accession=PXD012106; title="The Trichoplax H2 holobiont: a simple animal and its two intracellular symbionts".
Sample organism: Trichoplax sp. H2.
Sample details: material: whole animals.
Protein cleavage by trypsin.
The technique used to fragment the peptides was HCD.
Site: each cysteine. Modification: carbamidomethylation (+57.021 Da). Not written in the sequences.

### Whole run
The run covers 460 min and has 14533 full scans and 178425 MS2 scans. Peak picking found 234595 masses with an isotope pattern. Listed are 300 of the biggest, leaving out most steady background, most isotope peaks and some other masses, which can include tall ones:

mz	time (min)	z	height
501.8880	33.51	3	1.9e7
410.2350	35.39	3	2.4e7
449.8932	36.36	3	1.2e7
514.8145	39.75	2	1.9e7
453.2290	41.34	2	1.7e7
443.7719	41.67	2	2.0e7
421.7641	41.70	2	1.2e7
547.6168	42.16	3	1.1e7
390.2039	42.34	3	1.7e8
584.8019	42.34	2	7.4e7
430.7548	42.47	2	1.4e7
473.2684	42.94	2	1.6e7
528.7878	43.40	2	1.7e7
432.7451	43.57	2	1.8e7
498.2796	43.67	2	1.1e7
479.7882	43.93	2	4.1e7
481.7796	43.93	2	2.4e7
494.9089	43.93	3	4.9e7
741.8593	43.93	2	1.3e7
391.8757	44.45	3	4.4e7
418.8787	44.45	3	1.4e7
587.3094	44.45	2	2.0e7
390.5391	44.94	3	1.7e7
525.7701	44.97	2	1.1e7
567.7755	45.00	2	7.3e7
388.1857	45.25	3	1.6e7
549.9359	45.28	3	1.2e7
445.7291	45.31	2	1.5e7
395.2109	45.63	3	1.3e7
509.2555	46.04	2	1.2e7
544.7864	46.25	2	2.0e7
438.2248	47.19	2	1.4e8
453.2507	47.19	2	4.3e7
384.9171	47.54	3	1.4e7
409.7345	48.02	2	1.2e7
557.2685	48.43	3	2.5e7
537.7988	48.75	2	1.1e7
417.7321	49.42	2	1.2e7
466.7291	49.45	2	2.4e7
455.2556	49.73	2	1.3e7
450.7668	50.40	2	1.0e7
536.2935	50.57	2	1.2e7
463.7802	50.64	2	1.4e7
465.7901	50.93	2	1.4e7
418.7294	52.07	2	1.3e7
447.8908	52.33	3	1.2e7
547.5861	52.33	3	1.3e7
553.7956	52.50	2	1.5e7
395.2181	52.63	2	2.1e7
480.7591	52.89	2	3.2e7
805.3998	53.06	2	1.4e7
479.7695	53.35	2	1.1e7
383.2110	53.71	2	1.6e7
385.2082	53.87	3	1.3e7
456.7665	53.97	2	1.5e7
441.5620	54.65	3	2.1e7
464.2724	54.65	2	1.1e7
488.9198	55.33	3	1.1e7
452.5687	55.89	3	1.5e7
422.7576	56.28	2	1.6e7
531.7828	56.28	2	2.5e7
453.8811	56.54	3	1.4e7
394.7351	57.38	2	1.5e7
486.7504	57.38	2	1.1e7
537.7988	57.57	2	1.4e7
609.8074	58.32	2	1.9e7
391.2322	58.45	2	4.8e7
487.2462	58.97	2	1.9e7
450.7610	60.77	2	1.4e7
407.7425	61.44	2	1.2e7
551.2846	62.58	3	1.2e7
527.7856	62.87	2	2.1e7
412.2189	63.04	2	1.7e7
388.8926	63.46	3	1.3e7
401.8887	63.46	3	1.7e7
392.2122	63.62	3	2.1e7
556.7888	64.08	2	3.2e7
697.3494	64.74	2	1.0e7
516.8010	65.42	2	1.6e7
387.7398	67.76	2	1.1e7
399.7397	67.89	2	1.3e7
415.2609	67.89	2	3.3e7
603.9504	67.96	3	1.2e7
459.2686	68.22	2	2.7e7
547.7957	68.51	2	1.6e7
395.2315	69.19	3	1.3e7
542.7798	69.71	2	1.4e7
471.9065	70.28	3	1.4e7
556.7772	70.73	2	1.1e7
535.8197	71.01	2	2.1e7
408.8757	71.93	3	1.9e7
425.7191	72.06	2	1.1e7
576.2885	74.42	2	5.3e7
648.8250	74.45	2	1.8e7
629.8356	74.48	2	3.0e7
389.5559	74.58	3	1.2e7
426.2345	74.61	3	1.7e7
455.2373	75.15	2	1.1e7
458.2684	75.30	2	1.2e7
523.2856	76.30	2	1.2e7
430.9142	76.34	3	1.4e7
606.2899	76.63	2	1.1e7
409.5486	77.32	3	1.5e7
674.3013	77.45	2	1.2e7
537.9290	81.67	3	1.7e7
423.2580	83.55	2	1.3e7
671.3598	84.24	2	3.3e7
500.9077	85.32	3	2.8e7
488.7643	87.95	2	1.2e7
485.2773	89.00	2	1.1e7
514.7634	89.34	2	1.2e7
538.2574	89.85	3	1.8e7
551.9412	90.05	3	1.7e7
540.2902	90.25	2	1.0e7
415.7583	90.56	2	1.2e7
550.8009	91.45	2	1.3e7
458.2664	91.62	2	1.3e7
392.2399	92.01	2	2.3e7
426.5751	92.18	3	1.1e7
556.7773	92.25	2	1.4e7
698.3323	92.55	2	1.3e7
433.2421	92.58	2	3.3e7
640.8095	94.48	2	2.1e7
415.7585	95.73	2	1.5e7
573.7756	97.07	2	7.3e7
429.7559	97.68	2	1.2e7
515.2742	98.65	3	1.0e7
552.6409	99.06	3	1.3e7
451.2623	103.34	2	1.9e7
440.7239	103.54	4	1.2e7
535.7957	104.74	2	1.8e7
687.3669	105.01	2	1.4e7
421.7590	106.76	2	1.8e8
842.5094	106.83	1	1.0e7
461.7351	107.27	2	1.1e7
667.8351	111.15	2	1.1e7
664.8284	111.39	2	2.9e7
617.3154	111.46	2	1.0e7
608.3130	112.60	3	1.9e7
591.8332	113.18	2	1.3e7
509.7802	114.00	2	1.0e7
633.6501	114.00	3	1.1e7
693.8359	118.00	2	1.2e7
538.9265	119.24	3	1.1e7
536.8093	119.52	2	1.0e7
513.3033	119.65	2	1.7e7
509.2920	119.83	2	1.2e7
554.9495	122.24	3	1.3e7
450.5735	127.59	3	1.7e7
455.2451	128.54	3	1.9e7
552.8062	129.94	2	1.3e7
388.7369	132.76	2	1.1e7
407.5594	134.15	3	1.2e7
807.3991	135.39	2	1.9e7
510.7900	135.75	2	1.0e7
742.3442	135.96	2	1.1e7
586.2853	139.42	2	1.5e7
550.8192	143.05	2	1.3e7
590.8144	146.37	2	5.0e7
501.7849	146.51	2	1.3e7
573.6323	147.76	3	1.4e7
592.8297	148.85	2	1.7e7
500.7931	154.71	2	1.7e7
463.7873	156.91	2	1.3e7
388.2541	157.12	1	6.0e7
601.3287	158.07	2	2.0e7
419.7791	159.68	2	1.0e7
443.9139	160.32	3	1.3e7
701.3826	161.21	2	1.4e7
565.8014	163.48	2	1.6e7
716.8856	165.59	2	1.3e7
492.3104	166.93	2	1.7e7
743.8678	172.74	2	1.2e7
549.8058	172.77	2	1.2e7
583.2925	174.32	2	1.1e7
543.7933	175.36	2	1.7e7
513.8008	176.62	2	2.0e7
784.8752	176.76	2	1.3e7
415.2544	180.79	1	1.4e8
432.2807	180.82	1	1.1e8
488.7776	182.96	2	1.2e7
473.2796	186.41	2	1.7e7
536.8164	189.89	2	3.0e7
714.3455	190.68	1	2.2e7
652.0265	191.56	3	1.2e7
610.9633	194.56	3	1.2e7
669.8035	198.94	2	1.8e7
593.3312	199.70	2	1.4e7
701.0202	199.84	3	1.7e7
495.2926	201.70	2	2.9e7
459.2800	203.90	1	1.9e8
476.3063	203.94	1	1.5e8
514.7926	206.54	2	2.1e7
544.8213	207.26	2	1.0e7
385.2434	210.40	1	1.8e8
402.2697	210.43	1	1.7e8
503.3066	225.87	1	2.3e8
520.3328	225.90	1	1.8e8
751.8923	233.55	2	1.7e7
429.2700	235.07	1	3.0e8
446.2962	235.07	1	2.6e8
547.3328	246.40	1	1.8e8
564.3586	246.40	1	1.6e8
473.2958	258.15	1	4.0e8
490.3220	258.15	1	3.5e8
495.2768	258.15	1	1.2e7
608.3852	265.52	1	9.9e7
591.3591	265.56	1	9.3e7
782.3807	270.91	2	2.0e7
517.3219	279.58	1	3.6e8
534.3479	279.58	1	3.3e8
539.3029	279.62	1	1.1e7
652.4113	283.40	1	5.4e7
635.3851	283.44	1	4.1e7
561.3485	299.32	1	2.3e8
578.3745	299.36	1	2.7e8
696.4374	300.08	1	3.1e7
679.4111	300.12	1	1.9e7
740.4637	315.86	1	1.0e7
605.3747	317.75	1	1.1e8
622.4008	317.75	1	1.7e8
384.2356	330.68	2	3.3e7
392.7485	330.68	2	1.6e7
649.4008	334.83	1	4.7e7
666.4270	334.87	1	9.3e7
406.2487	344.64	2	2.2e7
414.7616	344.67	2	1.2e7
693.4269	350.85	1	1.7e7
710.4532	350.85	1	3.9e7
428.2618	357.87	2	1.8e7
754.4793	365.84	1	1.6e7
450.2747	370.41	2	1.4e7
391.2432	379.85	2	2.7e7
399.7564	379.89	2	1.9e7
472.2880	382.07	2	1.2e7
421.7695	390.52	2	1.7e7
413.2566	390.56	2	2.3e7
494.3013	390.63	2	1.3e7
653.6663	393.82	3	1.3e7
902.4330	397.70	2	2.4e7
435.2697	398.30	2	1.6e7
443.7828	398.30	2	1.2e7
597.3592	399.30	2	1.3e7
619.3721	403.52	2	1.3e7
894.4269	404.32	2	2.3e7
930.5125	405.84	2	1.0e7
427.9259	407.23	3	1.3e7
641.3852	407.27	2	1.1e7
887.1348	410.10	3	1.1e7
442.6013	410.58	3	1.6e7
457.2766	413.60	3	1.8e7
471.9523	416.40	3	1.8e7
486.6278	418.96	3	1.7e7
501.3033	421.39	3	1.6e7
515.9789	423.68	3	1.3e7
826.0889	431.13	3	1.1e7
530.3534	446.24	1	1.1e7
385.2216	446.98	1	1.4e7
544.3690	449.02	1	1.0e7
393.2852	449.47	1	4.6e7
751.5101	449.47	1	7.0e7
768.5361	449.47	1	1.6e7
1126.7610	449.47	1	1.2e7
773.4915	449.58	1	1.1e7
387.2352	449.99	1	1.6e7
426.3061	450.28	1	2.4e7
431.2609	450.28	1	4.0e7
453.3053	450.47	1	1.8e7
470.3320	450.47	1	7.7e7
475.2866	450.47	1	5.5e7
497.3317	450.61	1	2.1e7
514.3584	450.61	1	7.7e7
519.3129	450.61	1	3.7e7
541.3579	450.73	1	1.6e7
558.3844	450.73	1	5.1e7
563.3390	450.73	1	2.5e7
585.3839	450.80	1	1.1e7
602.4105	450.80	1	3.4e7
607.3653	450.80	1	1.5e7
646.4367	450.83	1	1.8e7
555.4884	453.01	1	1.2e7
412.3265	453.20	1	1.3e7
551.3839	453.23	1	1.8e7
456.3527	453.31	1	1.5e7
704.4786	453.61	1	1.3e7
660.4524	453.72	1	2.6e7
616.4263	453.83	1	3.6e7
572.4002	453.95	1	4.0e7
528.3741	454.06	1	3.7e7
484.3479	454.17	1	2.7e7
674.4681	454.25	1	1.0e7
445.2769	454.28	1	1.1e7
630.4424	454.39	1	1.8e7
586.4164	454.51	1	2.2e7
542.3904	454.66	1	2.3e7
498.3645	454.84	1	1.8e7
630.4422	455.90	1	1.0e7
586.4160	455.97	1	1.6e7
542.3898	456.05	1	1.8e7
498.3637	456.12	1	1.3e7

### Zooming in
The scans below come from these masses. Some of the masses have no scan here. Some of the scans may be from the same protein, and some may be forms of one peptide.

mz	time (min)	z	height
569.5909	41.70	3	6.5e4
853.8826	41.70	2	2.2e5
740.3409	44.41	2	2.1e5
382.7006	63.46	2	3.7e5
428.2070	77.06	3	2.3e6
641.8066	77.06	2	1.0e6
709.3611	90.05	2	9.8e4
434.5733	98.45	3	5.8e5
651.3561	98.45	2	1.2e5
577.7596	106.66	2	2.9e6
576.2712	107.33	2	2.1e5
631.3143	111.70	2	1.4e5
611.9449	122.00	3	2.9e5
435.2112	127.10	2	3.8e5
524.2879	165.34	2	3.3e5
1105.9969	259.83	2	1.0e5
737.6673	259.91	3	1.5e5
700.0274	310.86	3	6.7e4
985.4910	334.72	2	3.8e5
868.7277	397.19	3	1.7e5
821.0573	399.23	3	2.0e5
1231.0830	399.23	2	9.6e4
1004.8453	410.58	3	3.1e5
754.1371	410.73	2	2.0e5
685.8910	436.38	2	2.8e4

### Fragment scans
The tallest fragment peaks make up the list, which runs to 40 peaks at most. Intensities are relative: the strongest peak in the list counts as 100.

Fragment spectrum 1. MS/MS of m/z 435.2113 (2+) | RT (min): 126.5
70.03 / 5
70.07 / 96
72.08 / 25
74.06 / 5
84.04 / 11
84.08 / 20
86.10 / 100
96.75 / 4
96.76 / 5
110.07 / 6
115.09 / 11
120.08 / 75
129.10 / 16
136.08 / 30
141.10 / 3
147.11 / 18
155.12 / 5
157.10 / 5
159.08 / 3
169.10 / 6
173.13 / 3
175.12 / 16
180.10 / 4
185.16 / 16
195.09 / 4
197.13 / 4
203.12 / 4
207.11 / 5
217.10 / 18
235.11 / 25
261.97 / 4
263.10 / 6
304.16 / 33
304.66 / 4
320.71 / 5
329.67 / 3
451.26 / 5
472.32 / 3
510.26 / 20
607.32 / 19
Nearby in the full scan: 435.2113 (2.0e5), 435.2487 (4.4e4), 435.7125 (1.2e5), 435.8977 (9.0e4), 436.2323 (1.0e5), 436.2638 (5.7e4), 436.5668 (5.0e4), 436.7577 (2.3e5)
Peak labels: 175.12 is y1 +R; 510.26 is y4 +STF; 607.32 is y5 +P; 304.16 is y5(2+); 263.10 is b2 +FD; 235.11 is a2; 70.07 is immonium P; 74.06 is immonium T; 120.08 is immonium F
Shortlist:
1. FDPSTFR (prob. 0.65)
From: W2 domain-containing protein (TRIADDRAFT_63688, B3RQ61, Trichoplax adhaerens), if the peptide is right

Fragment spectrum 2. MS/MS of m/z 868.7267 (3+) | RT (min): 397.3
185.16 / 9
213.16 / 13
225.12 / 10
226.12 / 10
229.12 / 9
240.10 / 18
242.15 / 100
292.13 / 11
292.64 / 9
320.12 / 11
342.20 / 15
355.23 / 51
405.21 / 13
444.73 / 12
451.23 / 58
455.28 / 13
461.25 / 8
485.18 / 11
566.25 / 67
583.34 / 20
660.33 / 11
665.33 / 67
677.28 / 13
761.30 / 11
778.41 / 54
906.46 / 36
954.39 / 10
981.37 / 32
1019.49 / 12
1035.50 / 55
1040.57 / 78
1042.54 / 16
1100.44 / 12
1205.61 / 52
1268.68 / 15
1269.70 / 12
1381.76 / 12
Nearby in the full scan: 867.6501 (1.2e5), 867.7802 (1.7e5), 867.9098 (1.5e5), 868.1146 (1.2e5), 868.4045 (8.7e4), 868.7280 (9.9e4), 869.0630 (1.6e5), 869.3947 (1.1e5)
Peak labels: 451.23 is y3 +FER; 226.12 is y3(2+); 566.25 is y4 +D; 665.33 is y5 +V; 778.41 is y6 +L; 906.46 is y7 +Q; 1035.50 is y8 +E; 1205.61 is y10 +GL; 485.18 is b4; 761.30 is b6 +FE; 981.37 is b8 +GY; 444.73 is y7-H2O(2+); 185.16 is LV-CO internal; 213.16 is LV internal; 242.15 is QL internal; 320.12 is FN[+0.9840]G internal
Shortlist:
1. SMEHFEGYFN[+0.9840]GVGLEQLVDFER (prob. 0.90)
From: W2 domain-containing protein (TRIADDRAFT_63688, B3RQ61, Trichoplax adhaerens)

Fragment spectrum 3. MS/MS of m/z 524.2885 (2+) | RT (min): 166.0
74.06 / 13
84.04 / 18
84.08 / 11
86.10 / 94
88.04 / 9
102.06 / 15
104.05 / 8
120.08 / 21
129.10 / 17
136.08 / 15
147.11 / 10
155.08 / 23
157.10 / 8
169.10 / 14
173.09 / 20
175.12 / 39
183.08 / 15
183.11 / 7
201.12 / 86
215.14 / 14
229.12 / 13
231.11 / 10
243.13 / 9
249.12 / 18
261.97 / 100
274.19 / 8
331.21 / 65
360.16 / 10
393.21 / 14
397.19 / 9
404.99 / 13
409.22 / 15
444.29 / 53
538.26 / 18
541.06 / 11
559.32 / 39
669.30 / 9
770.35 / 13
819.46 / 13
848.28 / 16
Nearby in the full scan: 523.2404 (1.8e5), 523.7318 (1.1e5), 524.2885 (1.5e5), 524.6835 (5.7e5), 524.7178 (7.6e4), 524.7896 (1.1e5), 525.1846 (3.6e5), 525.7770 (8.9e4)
Peak labels: none made
Shortlist: no reliable match

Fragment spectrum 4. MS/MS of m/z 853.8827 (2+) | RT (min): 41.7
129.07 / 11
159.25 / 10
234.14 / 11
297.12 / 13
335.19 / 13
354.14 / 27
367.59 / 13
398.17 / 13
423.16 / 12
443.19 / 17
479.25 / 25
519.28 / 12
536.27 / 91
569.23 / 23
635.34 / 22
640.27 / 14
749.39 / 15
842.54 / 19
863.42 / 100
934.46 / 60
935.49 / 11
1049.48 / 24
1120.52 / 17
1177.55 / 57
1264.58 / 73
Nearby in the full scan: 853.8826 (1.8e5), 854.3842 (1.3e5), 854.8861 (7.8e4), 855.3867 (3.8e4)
Peak labels: 234.14 is y2 +SK; 335.19 is y3 +T; 479.25 is y5 +GS; 536.27 is y6 +G; 635.34 is y7 +V; 749.39 is y8 +N; 863.42 is y10 +GG; 934.46 is y11 +A; 1049.48 is y12 +D; 1120.52 is y13 +A; 1177.55 is y14 +G; 1264.58 is y15 +S; 129.07 is b2 +GA; 443.19 is b6; 297.12 is b4-H2O; 354.14 is b5-H2O; 569.23 is b8-H2O; 640.27 is b9-H2O
Shortlist:
1. GAEGGASGADAGGNVGGSTSK (prob. 0.99)
From: Signal recognition particle 19 kDa protein (TRIADDRAFT_22815, B3RS35, Trichoplax adhaerens)

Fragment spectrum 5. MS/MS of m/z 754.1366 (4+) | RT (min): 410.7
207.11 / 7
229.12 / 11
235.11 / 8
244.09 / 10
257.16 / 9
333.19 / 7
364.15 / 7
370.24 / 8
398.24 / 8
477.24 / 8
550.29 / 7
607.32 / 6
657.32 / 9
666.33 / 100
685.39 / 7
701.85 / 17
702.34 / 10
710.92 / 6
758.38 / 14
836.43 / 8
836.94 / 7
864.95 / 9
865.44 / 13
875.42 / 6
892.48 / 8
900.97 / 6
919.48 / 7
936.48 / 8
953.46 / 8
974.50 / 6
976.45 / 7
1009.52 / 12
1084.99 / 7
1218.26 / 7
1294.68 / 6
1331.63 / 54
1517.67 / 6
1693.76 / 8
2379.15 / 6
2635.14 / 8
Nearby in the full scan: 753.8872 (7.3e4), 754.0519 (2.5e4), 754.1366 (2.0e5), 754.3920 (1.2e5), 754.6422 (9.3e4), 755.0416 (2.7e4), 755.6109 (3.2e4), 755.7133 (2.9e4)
Peak labels: 1331.63 is y13; 666.33 is y13(2+); 701.85 is y14(2+) +A; 758.38 is y15(2+) +L; 836.43 is y17(2+) +GV; 864.95 is y18(2+) +G; 235.11 is b2 +YA; 364.15 is b3 +E; 953.46 is b8; 657.32 is y13-H2O(2+); 207.11 is a2; 229.12 is DI internal; 244.09 is QD internal; 477.24 is TLFD internal; 865.44 is y18(2+) M+1
Shortlist:
1. YAETLFDILFAGGVLAPGGTLQDEGDKSK isolated at M+1 (prob. 0.90)
From: W2 domain-containing protein (TRIADDRAFT_63688, B3RQ61, Trichoplax adhaerens)

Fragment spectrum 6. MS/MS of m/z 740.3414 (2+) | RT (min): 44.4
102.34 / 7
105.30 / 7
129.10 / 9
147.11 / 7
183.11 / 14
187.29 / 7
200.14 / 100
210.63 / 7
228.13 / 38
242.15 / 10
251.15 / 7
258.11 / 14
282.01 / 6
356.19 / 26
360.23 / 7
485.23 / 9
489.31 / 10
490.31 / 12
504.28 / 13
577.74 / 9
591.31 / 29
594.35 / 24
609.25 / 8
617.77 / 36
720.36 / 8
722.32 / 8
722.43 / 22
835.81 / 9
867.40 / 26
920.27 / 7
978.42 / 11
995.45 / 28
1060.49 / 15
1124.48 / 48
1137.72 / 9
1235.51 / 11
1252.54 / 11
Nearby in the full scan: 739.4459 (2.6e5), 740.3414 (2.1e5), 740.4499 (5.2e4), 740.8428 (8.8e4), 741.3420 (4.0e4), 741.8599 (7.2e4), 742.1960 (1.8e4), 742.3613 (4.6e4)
Peak labels: 147.11 is y1 +K; 360.23 is y3 +NV; 504.28 is y5 +GS; 591.31 is y6 +S; 720.36 is y7 +E; 867.40 is y8 +M[+15.9949]; 995.45 is y9 +Q; 1124.48 is y10 +E; 1252.54 is y11 +Q; 228.13 is b2 +NL; 356.19 is b3 +Q; 485.23 is b4 +E; 129.10 is y1-H2O; 978.42 is y9-NH3; 1060.49 is y10-CH4SO; 1235.51 is y11-NH3; 617.77 is y11-H2O(2+); 200.14 is a2; 242.15 is LQ internal; 258.11 is QE internal
Shortlist:
1. NLQEQM[+15.9949]ESGSNVK (prob. 0.99)
From: W2 domain-containing protein (TRIADDRAFT_63688, B3RQ61, Trichoplax adhaerens)

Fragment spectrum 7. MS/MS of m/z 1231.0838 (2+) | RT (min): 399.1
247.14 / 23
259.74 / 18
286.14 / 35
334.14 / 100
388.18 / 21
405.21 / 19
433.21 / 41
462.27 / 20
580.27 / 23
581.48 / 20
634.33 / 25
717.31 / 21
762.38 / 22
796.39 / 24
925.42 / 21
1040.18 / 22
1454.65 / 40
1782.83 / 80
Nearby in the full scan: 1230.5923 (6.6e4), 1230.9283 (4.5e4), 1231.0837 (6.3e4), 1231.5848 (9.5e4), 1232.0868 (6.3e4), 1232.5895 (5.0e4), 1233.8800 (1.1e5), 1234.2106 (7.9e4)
Peak labels: 796.39 is y6; 925.42 is y7 +E; 1454.65 is y12; 1782.83 is y15 +SLQ; 334.14 is b3 +FGE; 433.21 is b4 +V; 580.27 is b5 +F; 405.21 is a4; 247.14 is VF internal; 286.14 is GEV internal
Shortlist:
1. FGEVFVSLQSNEAQEFLEEMK (prob. 0.90)
From: Uncharacterized protein (TRIADDRAFT_17678, B3RIP2, Trichoplax adhaerens)

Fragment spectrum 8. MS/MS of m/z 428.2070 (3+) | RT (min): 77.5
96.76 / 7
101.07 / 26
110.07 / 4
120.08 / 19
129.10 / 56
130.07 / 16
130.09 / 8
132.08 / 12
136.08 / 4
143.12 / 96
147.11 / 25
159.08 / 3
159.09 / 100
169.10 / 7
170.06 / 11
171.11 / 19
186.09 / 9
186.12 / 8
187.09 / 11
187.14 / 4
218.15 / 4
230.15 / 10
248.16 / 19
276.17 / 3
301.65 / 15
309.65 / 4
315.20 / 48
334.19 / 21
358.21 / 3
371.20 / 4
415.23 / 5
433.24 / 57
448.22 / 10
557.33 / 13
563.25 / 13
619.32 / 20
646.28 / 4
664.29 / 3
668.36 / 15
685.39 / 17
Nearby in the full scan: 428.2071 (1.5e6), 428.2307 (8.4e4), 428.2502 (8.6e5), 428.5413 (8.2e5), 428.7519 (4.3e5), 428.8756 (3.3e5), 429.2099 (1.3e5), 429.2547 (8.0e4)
Peak labels: 147.11 is y1 +K; 248.16 is y2 +T; 433.24 is y4 +GQ; 619.32 is y5 +W; 276.17 is b2 +KF; 448.22 is b4 +GD; 563.25 is b5 +D; 664.29 is b6 +T; 129.10 is y1-H2O; 130.09 is y1-NH3; 230.15 is y2-H2O; 358.21 is y3-H2O; 415.23 is y4-H2O; 301.65 is y5-NH3(2+); 646.28 is b6-H2O; 186.09 is GQ internal; 101.07 is immonium Q; 120.08 is immonium F; 159.09 is immonium W
Shortlist:
1. KFGDDTWGQTK (prob. 0.99)
From: Calreticulin (TRIADDRAFT_63359, B3S3X6, Trichoplax adhaerens)

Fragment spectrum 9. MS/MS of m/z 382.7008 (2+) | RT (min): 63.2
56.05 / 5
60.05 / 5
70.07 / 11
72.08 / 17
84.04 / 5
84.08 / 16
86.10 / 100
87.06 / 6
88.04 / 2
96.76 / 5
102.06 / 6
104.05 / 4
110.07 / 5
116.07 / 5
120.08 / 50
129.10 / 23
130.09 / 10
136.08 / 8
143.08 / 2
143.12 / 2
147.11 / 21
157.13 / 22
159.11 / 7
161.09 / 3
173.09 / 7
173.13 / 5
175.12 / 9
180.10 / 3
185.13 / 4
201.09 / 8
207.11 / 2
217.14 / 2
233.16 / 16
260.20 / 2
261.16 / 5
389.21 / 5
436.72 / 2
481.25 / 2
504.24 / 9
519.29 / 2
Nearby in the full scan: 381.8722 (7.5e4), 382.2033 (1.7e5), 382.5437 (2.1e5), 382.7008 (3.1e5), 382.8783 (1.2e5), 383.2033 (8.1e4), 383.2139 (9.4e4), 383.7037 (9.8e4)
Peak labels: 147.11 is y1 +K; 389.21 is y5; 261.16 is b2 +FL; 504.24 is b5 +DGA; 129.10 is y1-H2O; 130.09 is y1-NH3; 233.16 is a2; 84.08 is immonium K-NH3; 86.10 is immonium L/I; 88.04 is immonium D; 120.08 is immonium F
Shortlist:
1. FLDGAGGK (prob. 0.95)
From: W2 domain-containing protein (TRIADDRAFT_63688, B3RQ61, Trichoplax adhaerens)

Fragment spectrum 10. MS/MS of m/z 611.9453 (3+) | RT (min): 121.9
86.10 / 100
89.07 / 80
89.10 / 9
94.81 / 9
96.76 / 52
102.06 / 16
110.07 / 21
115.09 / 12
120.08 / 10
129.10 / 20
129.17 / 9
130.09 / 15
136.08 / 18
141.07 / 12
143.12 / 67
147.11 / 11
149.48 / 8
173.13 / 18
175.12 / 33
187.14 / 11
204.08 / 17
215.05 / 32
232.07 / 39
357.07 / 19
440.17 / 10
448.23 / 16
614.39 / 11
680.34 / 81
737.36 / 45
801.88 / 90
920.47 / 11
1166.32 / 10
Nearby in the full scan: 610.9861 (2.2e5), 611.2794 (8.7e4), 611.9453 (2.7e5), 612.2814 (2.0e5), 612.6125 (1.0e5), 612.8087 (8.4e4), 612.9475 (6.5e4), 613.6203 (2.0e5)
Peak labels: 175.12 is y1 +R; 448.23 is y3 +IC; 680.34 is y11(2+); 737.36 is y12(2+) +N; 801.88 is y13(2+) +E; 232.07 is b2 +AC; 204.08 is a2; 86.10 is immonium L/I; 102.06 is immonium E
Shortlist:
1. ACENPTAEEIRDICR (prob. 0.90)
From: Signal recognition particle 19 kDa protein (TRIADDRAFT_22815, B3RS35, Trichoplax adhaerens)

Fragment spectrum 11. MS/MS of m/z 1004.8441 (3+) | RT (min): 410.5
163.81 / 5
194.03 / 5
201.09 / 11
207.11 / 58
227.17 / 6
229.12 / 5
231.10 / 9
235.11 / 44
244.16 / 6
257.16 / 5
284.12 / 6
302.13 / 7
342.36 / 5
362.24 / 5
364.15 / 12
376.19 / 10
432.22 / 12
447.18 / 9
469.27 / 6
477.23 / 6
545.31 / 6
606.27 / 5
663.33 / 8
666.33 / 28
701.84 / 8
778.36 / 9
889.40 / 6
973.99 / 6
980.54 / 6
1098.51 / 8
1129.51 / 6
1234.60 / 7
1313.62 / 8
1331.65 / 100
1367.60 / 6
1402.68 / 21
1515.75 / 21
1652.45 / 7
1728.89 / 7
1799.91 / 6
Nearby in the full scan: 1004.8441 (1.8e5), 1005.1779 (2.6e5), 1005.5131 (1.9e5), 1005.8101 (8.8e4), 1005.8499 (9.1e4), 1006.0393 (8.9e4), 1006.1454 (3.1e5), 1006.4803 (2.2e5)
Peak labels: 362.24 is y3 +KSK; 663.33 is y6 +EGD; 778.36 is y7 +D; 1234.60 is y12; 1331.65 is y13 +P; 666.33 is y13(2+); 1402.68 is y14 +A; 701.84 is y14(2+); 1515.75 is y15 +L; 1728.89 is y18 +GGV; 1799.91 is y19 +A; 973.99 is y20(2+) +F; 235.11 is b2 +YA; 364.15 is b3 +E; 1313.62 is y13-H2O; 447.18 is b4-H2O; 207.11 is a2; 201.09 is AE internal; 227.17 is IL internal; 229.12 is DI internal; 231.10 is ET internal; 284.12 is AET-H2O internal; 302.13 is AET internal; 376.19 is LFD internal; 477.23 is TLFD internal
Shortlist:
1. YAETLFDILFAGGVLAPGGTLQDEGDKSK (prob. 0.90)
From: W2 domain-containing protein (TRIADDRAFT_63688, B3RQ61, Trichoplax adhaerens)

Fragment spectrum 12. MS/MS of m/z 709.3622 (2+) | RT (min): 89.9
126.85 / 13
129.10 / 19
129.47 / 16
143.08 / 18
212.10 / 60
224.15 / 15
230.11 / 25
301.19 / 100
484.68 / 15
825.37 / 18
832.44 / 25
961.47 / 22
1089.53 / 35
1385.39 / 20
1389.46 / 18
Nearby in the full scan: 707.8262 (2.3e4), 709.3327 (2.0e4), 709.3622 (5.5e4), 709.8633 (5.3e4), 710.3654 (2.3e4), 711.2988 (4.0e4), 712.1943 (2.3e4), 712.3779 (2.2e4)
Peak labels: 301.19 is y3 +PGK; 832.44 is y8; 961.47 is y9 +E; 1089.53 is y10 +Q; 143.08 is b2 +AA; 230.11 is b3 +S; 129.10 is y1-H2O; 212.10 is b3-H2O
Shortlist:
1. AASVQETSIETPGK (prob. 0.90)
From: AN1-type domain-containing protein (TRIADDRAFT_50857, B3S7T7, Trichoplax adhaerens)

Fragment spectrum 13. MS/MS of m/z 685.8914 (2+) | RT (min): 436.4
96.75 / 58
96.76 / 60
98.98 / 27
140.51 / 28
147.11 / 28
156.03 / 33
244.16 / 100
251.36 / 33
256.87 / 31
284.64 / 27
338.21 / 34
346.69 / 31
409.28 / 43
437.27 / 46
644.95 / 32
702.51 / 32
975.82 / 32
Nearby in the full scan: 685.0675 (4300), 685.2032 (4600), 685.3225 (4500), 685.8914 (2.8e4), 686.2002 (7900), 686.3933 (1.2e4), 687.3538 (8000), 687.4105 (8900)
Peak labels: 147.11 is y1 +K; 244.16 is y2 +P; 338.21 is b3 +[-17.0265]-QLL; 437.27 is b4 +V; 409.28 is a4
Shortlist:
1. [-17.0265]-QLLVFIGEMIPK (prob. 0.90)
From: Signal recognition particle 19 kDa protein (TRIADDRAFT_22815, B3RS35, Trichoplax adhaerens)

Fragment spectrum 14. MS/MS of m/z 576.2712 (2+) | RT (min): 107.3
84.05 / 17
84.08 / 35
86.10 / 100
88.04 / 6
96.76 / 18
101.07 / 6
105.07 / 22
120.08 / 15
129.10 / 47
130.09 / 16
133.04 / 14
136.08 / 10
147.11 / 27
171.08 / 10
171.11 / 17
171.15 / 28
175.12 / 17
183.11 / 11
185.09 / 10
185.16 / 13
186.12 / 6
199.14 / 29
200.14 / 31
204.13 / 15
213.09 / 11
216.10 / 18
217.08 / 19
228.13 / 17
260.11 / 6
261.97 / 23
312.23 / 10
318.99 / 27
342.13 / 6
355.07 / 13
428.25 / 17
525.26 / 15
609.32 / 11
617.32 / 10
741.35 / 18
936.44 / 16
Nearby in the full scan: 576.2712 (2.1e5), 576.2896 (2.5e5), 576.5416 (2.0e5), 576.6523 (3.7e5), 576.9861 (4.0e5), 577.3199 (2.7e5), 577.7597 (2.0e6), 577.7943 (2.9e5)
Peak labels: 175.12 is y1 +R; 617.32 is y5; 936.44 is y8 +GFD; 216.10 is b2 +SQ; 84.05 is immonium E-H2O; 86.10 is immonium L/I; 88.04 is immonium D; 101.07 is immonium Q; 120.08 is immonium F
Shortlist:
1. SQGFDAEIER (prob. 0.90)
From: Signal recognition particle 19 kDa protein (TRIADDRAFT_22815, B3RS35, Trichoplax adhaerens)

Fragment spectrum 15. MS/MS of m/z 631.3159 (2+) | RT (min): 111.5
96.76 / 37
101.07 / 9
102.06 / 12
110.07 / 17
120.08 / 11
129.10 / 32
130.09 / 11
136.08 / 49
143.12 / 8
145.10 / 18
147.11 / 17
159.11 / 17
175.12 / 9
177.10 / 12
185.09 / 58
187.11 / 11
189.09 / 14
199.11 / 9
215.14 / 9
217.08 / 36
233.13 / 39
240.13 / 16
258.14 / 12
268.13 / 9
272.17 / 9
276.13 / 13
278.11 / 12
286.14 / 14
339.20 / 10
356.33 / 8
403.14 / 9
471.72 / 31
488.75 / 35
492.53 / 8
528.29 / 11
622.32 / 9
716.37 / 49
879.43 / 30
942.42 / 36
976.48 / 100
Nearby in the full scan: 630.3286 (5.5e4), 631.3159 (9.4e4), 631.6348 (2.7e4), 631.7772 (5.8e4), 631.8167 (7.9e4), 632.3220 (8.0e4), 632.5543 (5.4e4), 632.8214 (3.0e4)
Peak labels: 175.12 is y1 +R; 272.17 is y2 +P; 528.29 is y4 +QQ; 716.37 is y6 +TS; 879.43 is y7 +Y; 976.48 is y8 +P; 488.75 is y8(2+); 185.09 is b2 +[+42.0106]-AA; 286.14 is b3 +T; 268.13 is b3-H2O; 258.14 is a3; 189.09 is TS internal; 199.11 is TP internal; 101.07 is immonium Q; 136.08 is immonium Y
Shortlist:
1. [+42.0106]-AATPYTSQQPR (prob. 0.90)
From: MARVEL domain-containing protein (TRIADDRAFT_56022, B3RTR8, Trichoplax adhaerens)

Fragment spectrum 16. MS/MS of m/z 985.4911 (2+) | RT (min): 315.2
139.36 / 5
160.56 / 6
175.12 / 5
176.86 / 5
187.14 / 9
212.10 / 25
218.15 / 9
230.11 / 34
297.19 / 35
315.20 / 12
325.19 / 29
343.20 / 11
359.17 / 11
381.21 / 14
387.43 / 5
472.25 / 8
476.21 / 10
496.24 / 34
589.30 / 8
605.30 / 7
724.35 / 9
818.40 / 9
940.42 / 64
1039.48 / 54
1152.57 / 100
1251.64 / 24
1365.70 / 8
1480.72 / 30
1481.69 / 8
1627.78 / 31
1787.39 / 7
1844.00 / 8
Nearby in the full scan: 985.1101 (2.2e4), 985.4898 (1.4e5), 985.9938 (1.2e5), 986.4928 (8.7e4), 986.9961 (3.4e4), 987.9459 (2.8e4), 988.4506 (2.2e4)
Peak labels: 218.15 is y2 +AK; 381.21 is y3 +Y; 496.24 is y4 +D; 724.35 is y6 +DI; 940.42 is y8 +TD; 1039.48 is y9 +V; 1152.57 is y10 +L; 1251.64 is y11 +V; 1365.70 is y12 +N; 1480.72 is y13 +D; 1627.78 is y14 +F; 230.11 is b3 +AGT; 343.20 is b4 +I; 605.30 is b6 +FD; 818.40 is b8 +NV; 212.10 is b3-H2O; 325.19 is b4-H2O; 472.25 is b5-H2O; 315.20 is a4; 476.21 is FDNV internal
Shortlist:
1. AGTIFDNVLVTDDIDYAK (prob. 0.99)
From: Calreticulin (TRIADDRAFT_63359, B3S3X6, Trichoplax adhaerens)

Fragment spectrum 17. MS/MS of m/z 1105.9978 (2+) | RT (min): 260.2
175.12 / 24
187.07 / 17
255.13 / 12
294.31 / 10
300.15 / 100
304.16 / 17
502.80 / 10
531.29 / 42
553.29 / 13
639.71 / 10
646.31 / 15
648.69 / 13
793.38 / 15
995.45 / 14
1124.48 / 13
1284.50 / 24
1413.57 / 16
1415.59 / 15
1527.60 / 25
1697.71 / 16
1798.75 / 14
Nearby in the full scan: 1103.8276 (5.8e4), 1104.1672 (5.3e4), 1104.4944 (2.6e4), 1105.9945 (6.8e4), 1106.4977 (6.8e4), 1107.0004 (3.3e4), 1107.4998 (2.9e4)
Peak labels: 175.12 is y1 +R; 304.16 is y2 +E; 531.29 is y4 +QV; 646.31 is y5 +D; 793.38 is y6 +F; 995.45 is y8 +SD; 1124.48 is y9 +E; 1284.50 is y10 +C; 1413.57 is y11 +E; 1527.60 is y12 +N; 1697.71 is y14 +GL; 1798.75 is y15 +T; 187.07 is b2 +DA; 300.15 is b3 +I; 553.29 is b6-H2O
Shortlist:
1. DAIITGLNECESDFDQVER (prob. 0.99)
From: W2 domain-containing protein (TRIADDRAFT_63688, B3RQ61, Trichoplax adhaerens)

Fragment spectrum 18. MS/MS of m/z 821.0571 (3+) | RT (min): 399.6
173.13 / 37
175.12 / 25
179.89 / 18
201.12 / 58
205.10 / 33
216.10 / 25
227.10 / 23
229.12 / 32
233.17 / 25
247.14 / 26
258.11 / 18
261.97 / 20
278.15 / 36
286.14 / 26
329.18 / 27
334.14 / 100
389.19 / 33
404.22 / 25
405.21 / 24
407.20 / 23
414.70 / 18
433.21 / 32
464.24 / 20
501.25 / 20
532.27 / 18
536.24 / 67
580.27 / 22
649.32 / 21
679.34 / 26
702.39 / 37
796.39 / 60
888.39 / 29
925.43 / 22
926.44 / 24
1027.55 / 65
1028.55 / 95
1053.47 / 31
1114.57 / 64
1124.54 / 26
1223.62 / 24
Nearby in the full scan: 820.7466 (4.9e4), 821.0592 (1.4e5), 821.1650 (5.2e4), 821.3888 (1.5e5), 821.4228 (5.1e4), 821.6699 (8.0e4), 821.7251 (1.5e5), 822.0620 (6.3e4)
Same neutral mass as scan 7, at another charge and at about the same time. Shared peaks include that scan's b3, b4, b5, y6 and y7.
Peak labels: 278.15 is y2 +MK; 407.20 is y3 +E; 536.24 is y4 +E; 649.32 is y5 +L; 796.39 is y6 +F; 925.43 is y7 +E; 1053.47 is y8 +Q; 1124.54 is y9 +A; 205.10 is b2 +FG; 334.14 is b3 +E; 433.21 is b4 +V; 580.27 is b5 +F; 679.34 is b6 +V; 389.19 is y3-H2O; 405.21 is a4; 286.14 is GEV internal; 329.18 is SLQ internal
Shortlist:
1. FGEVFVSLQSNEAQEFLEEMK (prob. 0.99)
From: Uncharacterized protein (TRIADDRAFT_17678, B3RIP2, Trichoplax adhaerens)

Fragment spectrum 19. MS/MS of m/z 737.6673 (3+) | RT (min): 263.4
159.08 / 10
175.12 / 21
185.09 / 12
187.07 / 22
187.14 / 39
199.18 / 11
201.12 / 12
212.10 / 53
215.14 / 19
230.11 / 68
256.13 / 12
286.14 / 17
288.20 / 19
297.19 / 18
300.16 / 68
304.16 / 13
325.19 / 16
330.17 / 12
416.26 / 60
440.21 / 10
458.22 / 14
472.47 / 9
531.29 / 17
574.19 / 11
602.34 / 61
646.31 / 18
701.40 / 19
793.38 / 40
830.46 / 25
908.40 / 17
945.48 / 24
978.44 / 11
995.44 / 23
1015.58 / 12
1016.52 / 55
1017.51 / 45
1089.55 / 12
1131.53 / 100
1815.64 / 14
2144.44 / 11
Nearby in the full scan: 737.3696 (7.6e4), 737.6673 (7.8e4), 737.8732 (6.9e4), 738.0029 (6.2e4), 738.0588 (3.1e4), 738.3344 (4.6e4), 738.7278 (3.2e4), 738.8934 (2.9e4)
The same neutral mass as scan 17, in a different charge state, but 3 min later. The peaks in common include that scan's b2, b3, y1, y2, y4, y5, y6 and y8.
Peak labels: 175.12 is y1 +R; 304.16 is y2 +E; 531.29 is y4 +QV; 646.31 is y5 +D; 793.38 is y6 +F; 908.40 is y7 +D; 995.44 is y8 +S; 187.07 is b2 +DA; 300.16 is b3 +I; 159.08 is a2
Shortlist:
1. DAIITGLNECESDFDQVER (prob. 0.99)
From: W2 domain-containing protein (TRIADDRAFT_63688, B3RQ61, Trichoplax adhaerens)
Looks chimeric with: GATLDADEVWGALR (2+), giving 230.11 is b3; 288.20 is y2; 416.26 is y4; 602.34 is y5; 701.40 is y6; 830.46 is y7; 945.48 is y8; 1131.53 is y10

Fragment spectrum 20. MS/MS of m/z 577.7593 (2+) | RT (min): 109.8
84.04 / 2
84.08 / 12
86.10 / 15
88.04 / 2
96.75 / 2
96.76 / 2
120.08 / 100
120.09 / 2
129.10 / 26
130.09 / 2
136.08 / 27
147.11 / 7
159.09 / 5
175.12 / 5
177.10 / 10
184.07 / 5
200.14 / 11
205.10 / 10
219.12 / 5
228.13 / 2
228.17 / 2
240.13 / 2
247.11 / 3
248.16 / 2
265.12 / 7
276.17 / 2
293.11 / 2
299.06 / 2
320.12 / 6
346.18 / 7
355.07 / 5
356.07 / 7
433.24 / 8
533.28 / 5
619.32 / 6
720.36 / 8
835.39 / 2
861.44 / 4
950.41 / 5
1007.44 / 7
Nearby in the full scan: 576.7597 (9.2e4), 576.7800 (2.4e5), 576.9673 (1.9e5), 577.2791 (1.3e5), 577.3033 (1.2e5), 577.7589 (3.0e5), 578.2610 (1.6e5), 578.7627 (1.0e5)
Compared with scan 8, this peptide measures about 128.10 Da lighter. The peaks in common include scan 8's y1, y2, y4 and y5. Moved by the same mass: scan 8's b4 to 320.12 (b3 here).
Peak labels: 147.11 is y1 +K; 248.16 is y2 +T; 433.24 is y4 +GQ; 619.32 is y5 +W; 720.36 is y6 +T; 835.39 is y7 +D; 950.41 is y8 +D; 1007.44 is y9 +G; 205.10 is b2 +FG; 320.12 is b3 +D; 129.10 is y1-H2O; 130.09 is y1-NH3; 177.10 is a2; 84.04 is immonium Q-NH3; 84.08 is immonium K-NH3; 88.04 is immonium D; 120.08 is immonium F; 159.09 is immonium W
Shortlist:
1. FGDDTWGQTK (prob. 0.99)
From: Calreticulin (TRIADDRAFT_63359, B3S3X6, Trichoplax adhaerens)

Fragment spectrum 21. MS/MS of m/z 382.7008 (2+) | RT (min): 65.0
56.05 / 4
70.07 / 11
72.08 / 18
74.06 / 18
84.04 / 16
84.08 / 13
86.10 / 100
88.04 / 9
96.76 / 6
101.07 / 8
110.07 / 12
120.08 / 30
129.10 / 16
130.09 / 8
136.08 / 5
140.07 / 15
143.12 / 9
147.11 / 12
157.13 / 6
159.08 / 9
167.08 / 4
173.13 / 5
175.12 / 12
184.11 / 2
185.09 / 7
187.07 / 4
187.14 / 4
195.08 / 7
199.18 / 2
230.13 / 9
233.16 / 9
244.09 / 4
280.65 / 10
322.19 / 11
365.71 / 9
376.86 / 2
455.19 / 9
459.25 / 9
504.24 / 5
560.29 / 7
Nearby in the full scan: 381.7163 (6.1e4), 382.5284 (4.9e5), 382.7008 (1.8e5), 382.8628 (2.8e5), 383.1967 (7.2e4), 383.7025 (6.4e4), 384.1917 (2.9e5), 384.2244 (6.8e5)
Peak labels: 147.11 is y1 +K; 504.24 is b5; 129.10 is y1-H2O; 130.09 is y1-NH3; 233.16 is a2; 244.09 is DGA internal; 84.08 is immonium K-NH3; 86.10 is immonium L/I; 88.04 is immonium D; 120.08 is immonium F
Shortlist:
1. FLDGAGGK (prob. 0.90)
From: W2 domain-containing protein (TRIADDRAFT_63688, B3RQ61, Trichoplax adhaerens)

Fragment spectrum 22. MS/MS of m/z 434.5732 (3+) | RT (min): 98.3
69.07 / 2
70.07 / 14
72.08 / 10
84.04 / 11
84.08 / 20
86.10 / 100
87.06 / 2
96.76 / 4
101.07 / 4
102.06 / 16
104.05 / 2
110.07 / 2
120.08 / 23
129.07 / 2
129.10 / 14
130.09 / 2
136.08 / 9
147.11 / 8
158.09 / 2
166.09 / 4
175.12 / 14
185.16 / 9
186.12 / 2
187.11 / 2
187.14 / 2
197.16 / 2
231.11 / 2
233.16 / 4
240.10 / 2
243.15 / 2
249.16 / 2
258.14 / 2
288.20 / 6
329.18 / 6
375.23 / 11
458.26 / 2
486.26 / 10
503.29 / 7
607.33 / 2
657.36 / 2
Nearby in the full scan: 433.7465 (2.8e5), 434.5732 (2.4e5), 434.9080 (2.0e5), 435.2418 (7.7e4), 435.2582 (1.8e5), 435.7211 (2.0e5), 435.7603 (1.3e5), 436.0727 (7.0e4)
Peak labels: 175.12 is y1 +R; 288.20 is y2 +L; 375.23 is y3 +S; 503.29 is y4 +Q; 258.14 is b2 +KE; 486.26 is b4 +DL; 158.09 is y1-NH3; 243.15 is y4-H2O(2+); 329.18 is QSL internal; 84.04 is immonium E-H2O; 84.08 is immonium K-NH3; 86.10 is immonium L/I; 101.07 is immonium Q; 102.06 is immonium E
Shortlist:
1. KEDLIAEQSLR (prob. 0.99)
From: W2 domain-containing protein (TRIADDRAFT_63688, B3RQ61, Trichoplax adhaerens)

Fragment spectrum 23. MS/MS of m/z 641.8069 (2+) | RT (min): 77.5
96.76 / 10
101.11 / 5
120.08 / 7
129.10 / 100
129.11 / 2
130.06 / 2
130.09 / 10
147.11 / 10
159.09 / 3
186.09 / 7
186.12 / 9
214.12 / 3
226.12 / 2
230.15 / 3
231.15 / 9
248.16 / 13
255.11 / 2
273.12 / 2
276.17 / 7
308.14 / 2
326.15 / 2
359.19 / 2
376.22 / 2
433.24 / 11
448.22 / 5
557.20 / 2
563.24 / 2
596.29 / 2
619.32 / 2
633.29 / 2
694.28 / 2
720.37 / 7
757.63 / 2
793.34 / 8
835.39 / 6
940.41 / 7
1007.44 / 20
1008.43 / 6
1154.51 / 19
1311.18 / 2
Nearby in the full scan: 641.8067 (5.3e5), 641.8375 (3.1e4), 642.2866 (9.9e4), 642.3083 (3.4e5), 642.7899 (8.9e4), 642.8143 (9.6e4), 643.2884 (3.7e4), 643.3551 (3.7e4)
Same neutral mass as scan 8, in a different charge state and at about the same time. The peaks in common include scan 8's b2, b4, b5, y1, y2, y4 and y5.
Peak labels: 147.11 is y1 +K; 248.16 is y2 +T; 376.22 is y3 +Q; 433.24 is y4 +G; 619.32 is y5 +W; 720.37 is y6 +T; 835.39 is y7 +D; 1007.44 is y9 +GD; 1154.51 is y10 +F; 276.17 is b2 +KF; 448.22 is b4 +GD; 563.24 is b5 +D; 129.10 is y1-H2O; 130.09 is y1-NH3; 230.15 is y2-H2O; 359.19 is y3-NH3; 273.12 is b5-H2O(2+); 101.11 is a1; 633.29 is precursor-NH3(2+); 186.09 is GQ internal; 120.08 is immonium F; 159.09 is immonium W
Shortlist:
1. KFGDDTWGQTK (prob. 0.99)
From: Calreticulin (TRIADDRAFT_63359, B3S3X6, Trichoplax adhaerens)

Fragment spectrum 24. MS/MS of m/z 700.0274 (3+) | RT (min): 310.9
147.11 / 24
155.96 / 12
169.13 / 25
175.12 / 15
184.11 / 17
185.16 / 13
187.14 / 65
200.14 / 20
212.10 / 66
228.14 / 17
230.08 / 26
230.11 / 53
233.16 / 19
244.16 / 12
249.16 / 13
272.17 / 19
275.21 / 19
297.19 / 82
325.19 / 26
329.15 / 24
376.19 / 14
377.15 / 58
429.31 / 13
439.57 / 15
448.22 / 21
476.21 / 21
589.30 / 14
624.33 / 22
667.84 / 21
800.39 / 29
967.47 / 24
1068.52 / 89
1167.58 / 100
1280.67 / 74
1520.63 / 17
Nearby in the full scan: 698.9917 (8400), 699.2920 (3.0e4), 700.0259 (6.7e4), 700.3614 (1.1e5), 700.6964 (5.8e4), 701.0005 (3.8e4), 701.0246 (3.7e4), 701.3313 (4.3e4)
Compared with scan 16, this peptide measures about 128.09 Da heavier. Recurring here: that scan's b3. Shifted by that mass: that scan's y4 to 624.33 (y5 here), y8 to 1068.52 (y9 here), y9 to 1167.58 (y10 here), y10 to 1280.67 (y11 here).
Peak labels: 147.11 is y1 +K; 275.21 is y2 +K; 624.33 is y5 +DYA; 967.47 is y8 +DDI; 1068.52 is y9 +T; 1167.58 is y10 +V; 1280.67 is y11 +L; 230.11 is b3 +AGT; 212.10 is b3-H2O; 325.19 is b4-H2O; 800.39 is b8-H2O; 200.14 is AK internal; 230.08 is DN internal; 329.15 is DNV internal; 376.19 is IFD internal; 377.15 is FDN internal; 476.21 is FDNV internal
Shortlist:
1. AGTIFDNVLVTDDIDYAKK (prob. 0.90)
From: Calreticulin (TRIADDRAFT_63359, B3S3X6, Trichoplax adhaerens)

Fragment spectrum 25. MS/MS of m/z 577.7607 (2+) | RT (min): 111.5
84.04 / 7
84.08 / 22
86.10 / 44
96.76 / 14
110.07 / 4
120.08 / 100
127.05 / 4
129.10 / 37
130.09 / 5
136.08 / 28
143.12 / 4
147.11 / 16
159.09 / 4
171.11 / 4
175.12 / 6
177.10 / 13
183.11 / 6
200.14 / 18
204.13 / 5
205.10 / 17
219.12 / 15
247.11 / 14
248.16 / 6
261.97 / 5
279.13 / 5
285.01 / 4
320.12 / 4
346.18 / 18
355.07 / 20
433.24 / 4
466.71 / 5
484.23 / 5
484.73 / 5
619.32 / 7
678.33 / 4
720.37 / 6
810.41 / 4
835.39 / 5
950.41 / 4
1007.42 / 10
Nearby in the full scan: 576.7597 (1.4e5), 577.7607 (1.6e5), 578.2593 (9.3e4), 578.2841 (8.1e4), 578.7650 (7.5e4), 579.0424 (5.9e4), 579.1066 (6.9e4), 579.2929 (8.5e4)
The same precursor as scan 20, but 2 min later. Recurring here: that scan's b3, y1, y2, y4, y5, y6, y7 and y8.
Peak labels: 147.11 is y1 +K; 248.16 is y2 +T; 433.24 is y4 +GQ; 619.32 is y5 +W; 720.37 is y6 +T; 835.39 is y7 +D; 950.41 is y8 +D; 205.10 is b2 +FG; 320.12 is b3 +D; 129.10 is y1-H2O; 130.09 is y1-NH3; 466.71 is y8-H2O(2+); 177.10 is a2; 84.04 is immonium Q-NH3; 84.08 is immonium K-NH3; 120.08 is immonium F; 159.09 is immonium W
Shortlist:
1. FGDDTWGQTK (prob. 0.99)
From: Calreticulin (TRIADDRAFT_63359, B3S3X6, Trichoplax adhaerens)

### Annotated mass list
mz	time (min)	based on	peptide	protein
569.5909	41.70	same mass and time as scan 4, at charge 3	GAEGGASGADAGGNVGGSTSK	Signal recognition particle 19 kDa protein (B3RS35)
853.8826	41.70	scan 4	GAEGGASGADAGGNVGGSTSK	Signal recognition particle 19 kDa protein (B3RS35)
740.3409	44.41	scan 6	NLQEQM[+15.9949]ESGSNVK	W2 domain-containing protein (B3RQ61)
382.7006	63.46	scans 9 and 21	FLDGAGGK	W2 domain-containing protein (B3RQ61)
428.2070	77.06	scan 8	KFGDDTWGQTK	Calreticulin (B3S3X6)
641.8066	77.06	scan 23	KFGDDTWGQTK	Calreticulin (B3S3X6)
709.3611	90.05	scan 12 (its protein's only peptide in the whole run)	AASVQETSIETPGK	AN1-type domain-containing protein (B3S7T7) (rests on one peptide)
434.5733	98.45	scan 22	KEDLIAEQSLR	W2 domain-containing protein (B3RQ61)
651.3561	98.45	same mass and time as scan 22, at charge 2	KEDLIAEQSLR	W2 domain-containing protein (B3RQ61)
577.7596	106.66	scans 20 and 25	FGDDTWGQTK	Calreticulin (B3S3X6)
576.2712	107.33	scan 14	SQGFDAEIER	Signal recognition particle 19 kDa protein (B3RS35)
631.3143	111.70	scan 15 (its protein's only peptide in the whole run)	[+42.0106]-AATPYTSQQPR	MARVEL domain-containing protein (B3RTR8) (rests on one peptide)
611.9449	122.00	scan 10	ACENPTAEEIRDICR	Signal recognition particle 19 kDa protein (B3RS35)
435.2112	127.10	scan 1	FDPSTFR (uncertain)	W2 domain-containing protein (B3RQ61), if the peptide is right
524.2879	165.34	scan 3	unassigned	-
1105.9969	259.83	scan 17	DAIITGLNECESDFDQVER	W2 domain-containing protein (B3RQ61)
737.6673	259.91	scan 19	DAIITGLNECESDFDQVER	W2 domain-containing protein (B3RQ61)
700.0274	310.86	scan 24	AGTIFDNVLVTDDIDYAKK	Calreticulin (B3S3X6)
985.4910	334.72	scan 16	AGTIFDNVLVTDDIDYAK	Calreticulin (B3S3X6)
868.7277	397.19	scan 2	SMEHFEGYFN[+0.9840]GVGLEQLVDFER	W2 domain-containing protein (B3RQ61)
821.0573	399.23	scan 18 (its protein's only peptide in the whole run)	FGEVFVSLQSNEAQEFLEEMK	Uncharacterized protein (B3RIP2) (rests on one peptide)
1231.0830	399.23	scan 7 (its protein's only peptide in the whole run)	FGEVFVSLQSNEAQEFLEEMK	Uncharacterized protein (B3RIP2) (rests on one peptide)
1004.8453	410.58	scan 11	YAETLFDILFAGGVLAPGGTLQDEGDKSK	W2 domain-containing protein (B3RQ61)
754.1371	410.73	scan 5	YAETLFDILFAGGVLAPGGTLQDEGDKSK isolated at M+1	W2 domain-containing protein (B3RQ61)
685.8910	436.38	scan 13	[-17.0265]-QLLVFIGEMIPK	Signal recognition particle 19 kDa protein (B3RS35)

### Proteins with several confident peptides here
- Scans 2, 5, 6, 9, 11, 17, 19, 21 and 22: 6 peptides of W2 domain-containing protein (TRIADDRAFT_63688, B3RQ61, Trichoplax adhaerens). These scans cover residues 24-50, 56-84, 222-243, 257-269 and 306-316 of its 415 residues. Scan 1 may belong here too.
- Scans 4, 10, 13 and 14: 4 peptides of Signal recognition particle 19 kDa protein (TRIADDRAFT_22815, B3RS35, Trichoplax adhaerens). These scans cover residues 40-64, 102-113 and 122-142 of its 151 residues.
- Scans 8, 16, 20, 23, 24 and 25: 4 peptides of Calreticulin (TRIADDRAFT_63359, B3S3X6, Trichoplax adhaerens). These scans cover residues 323-351 of its 411 residues.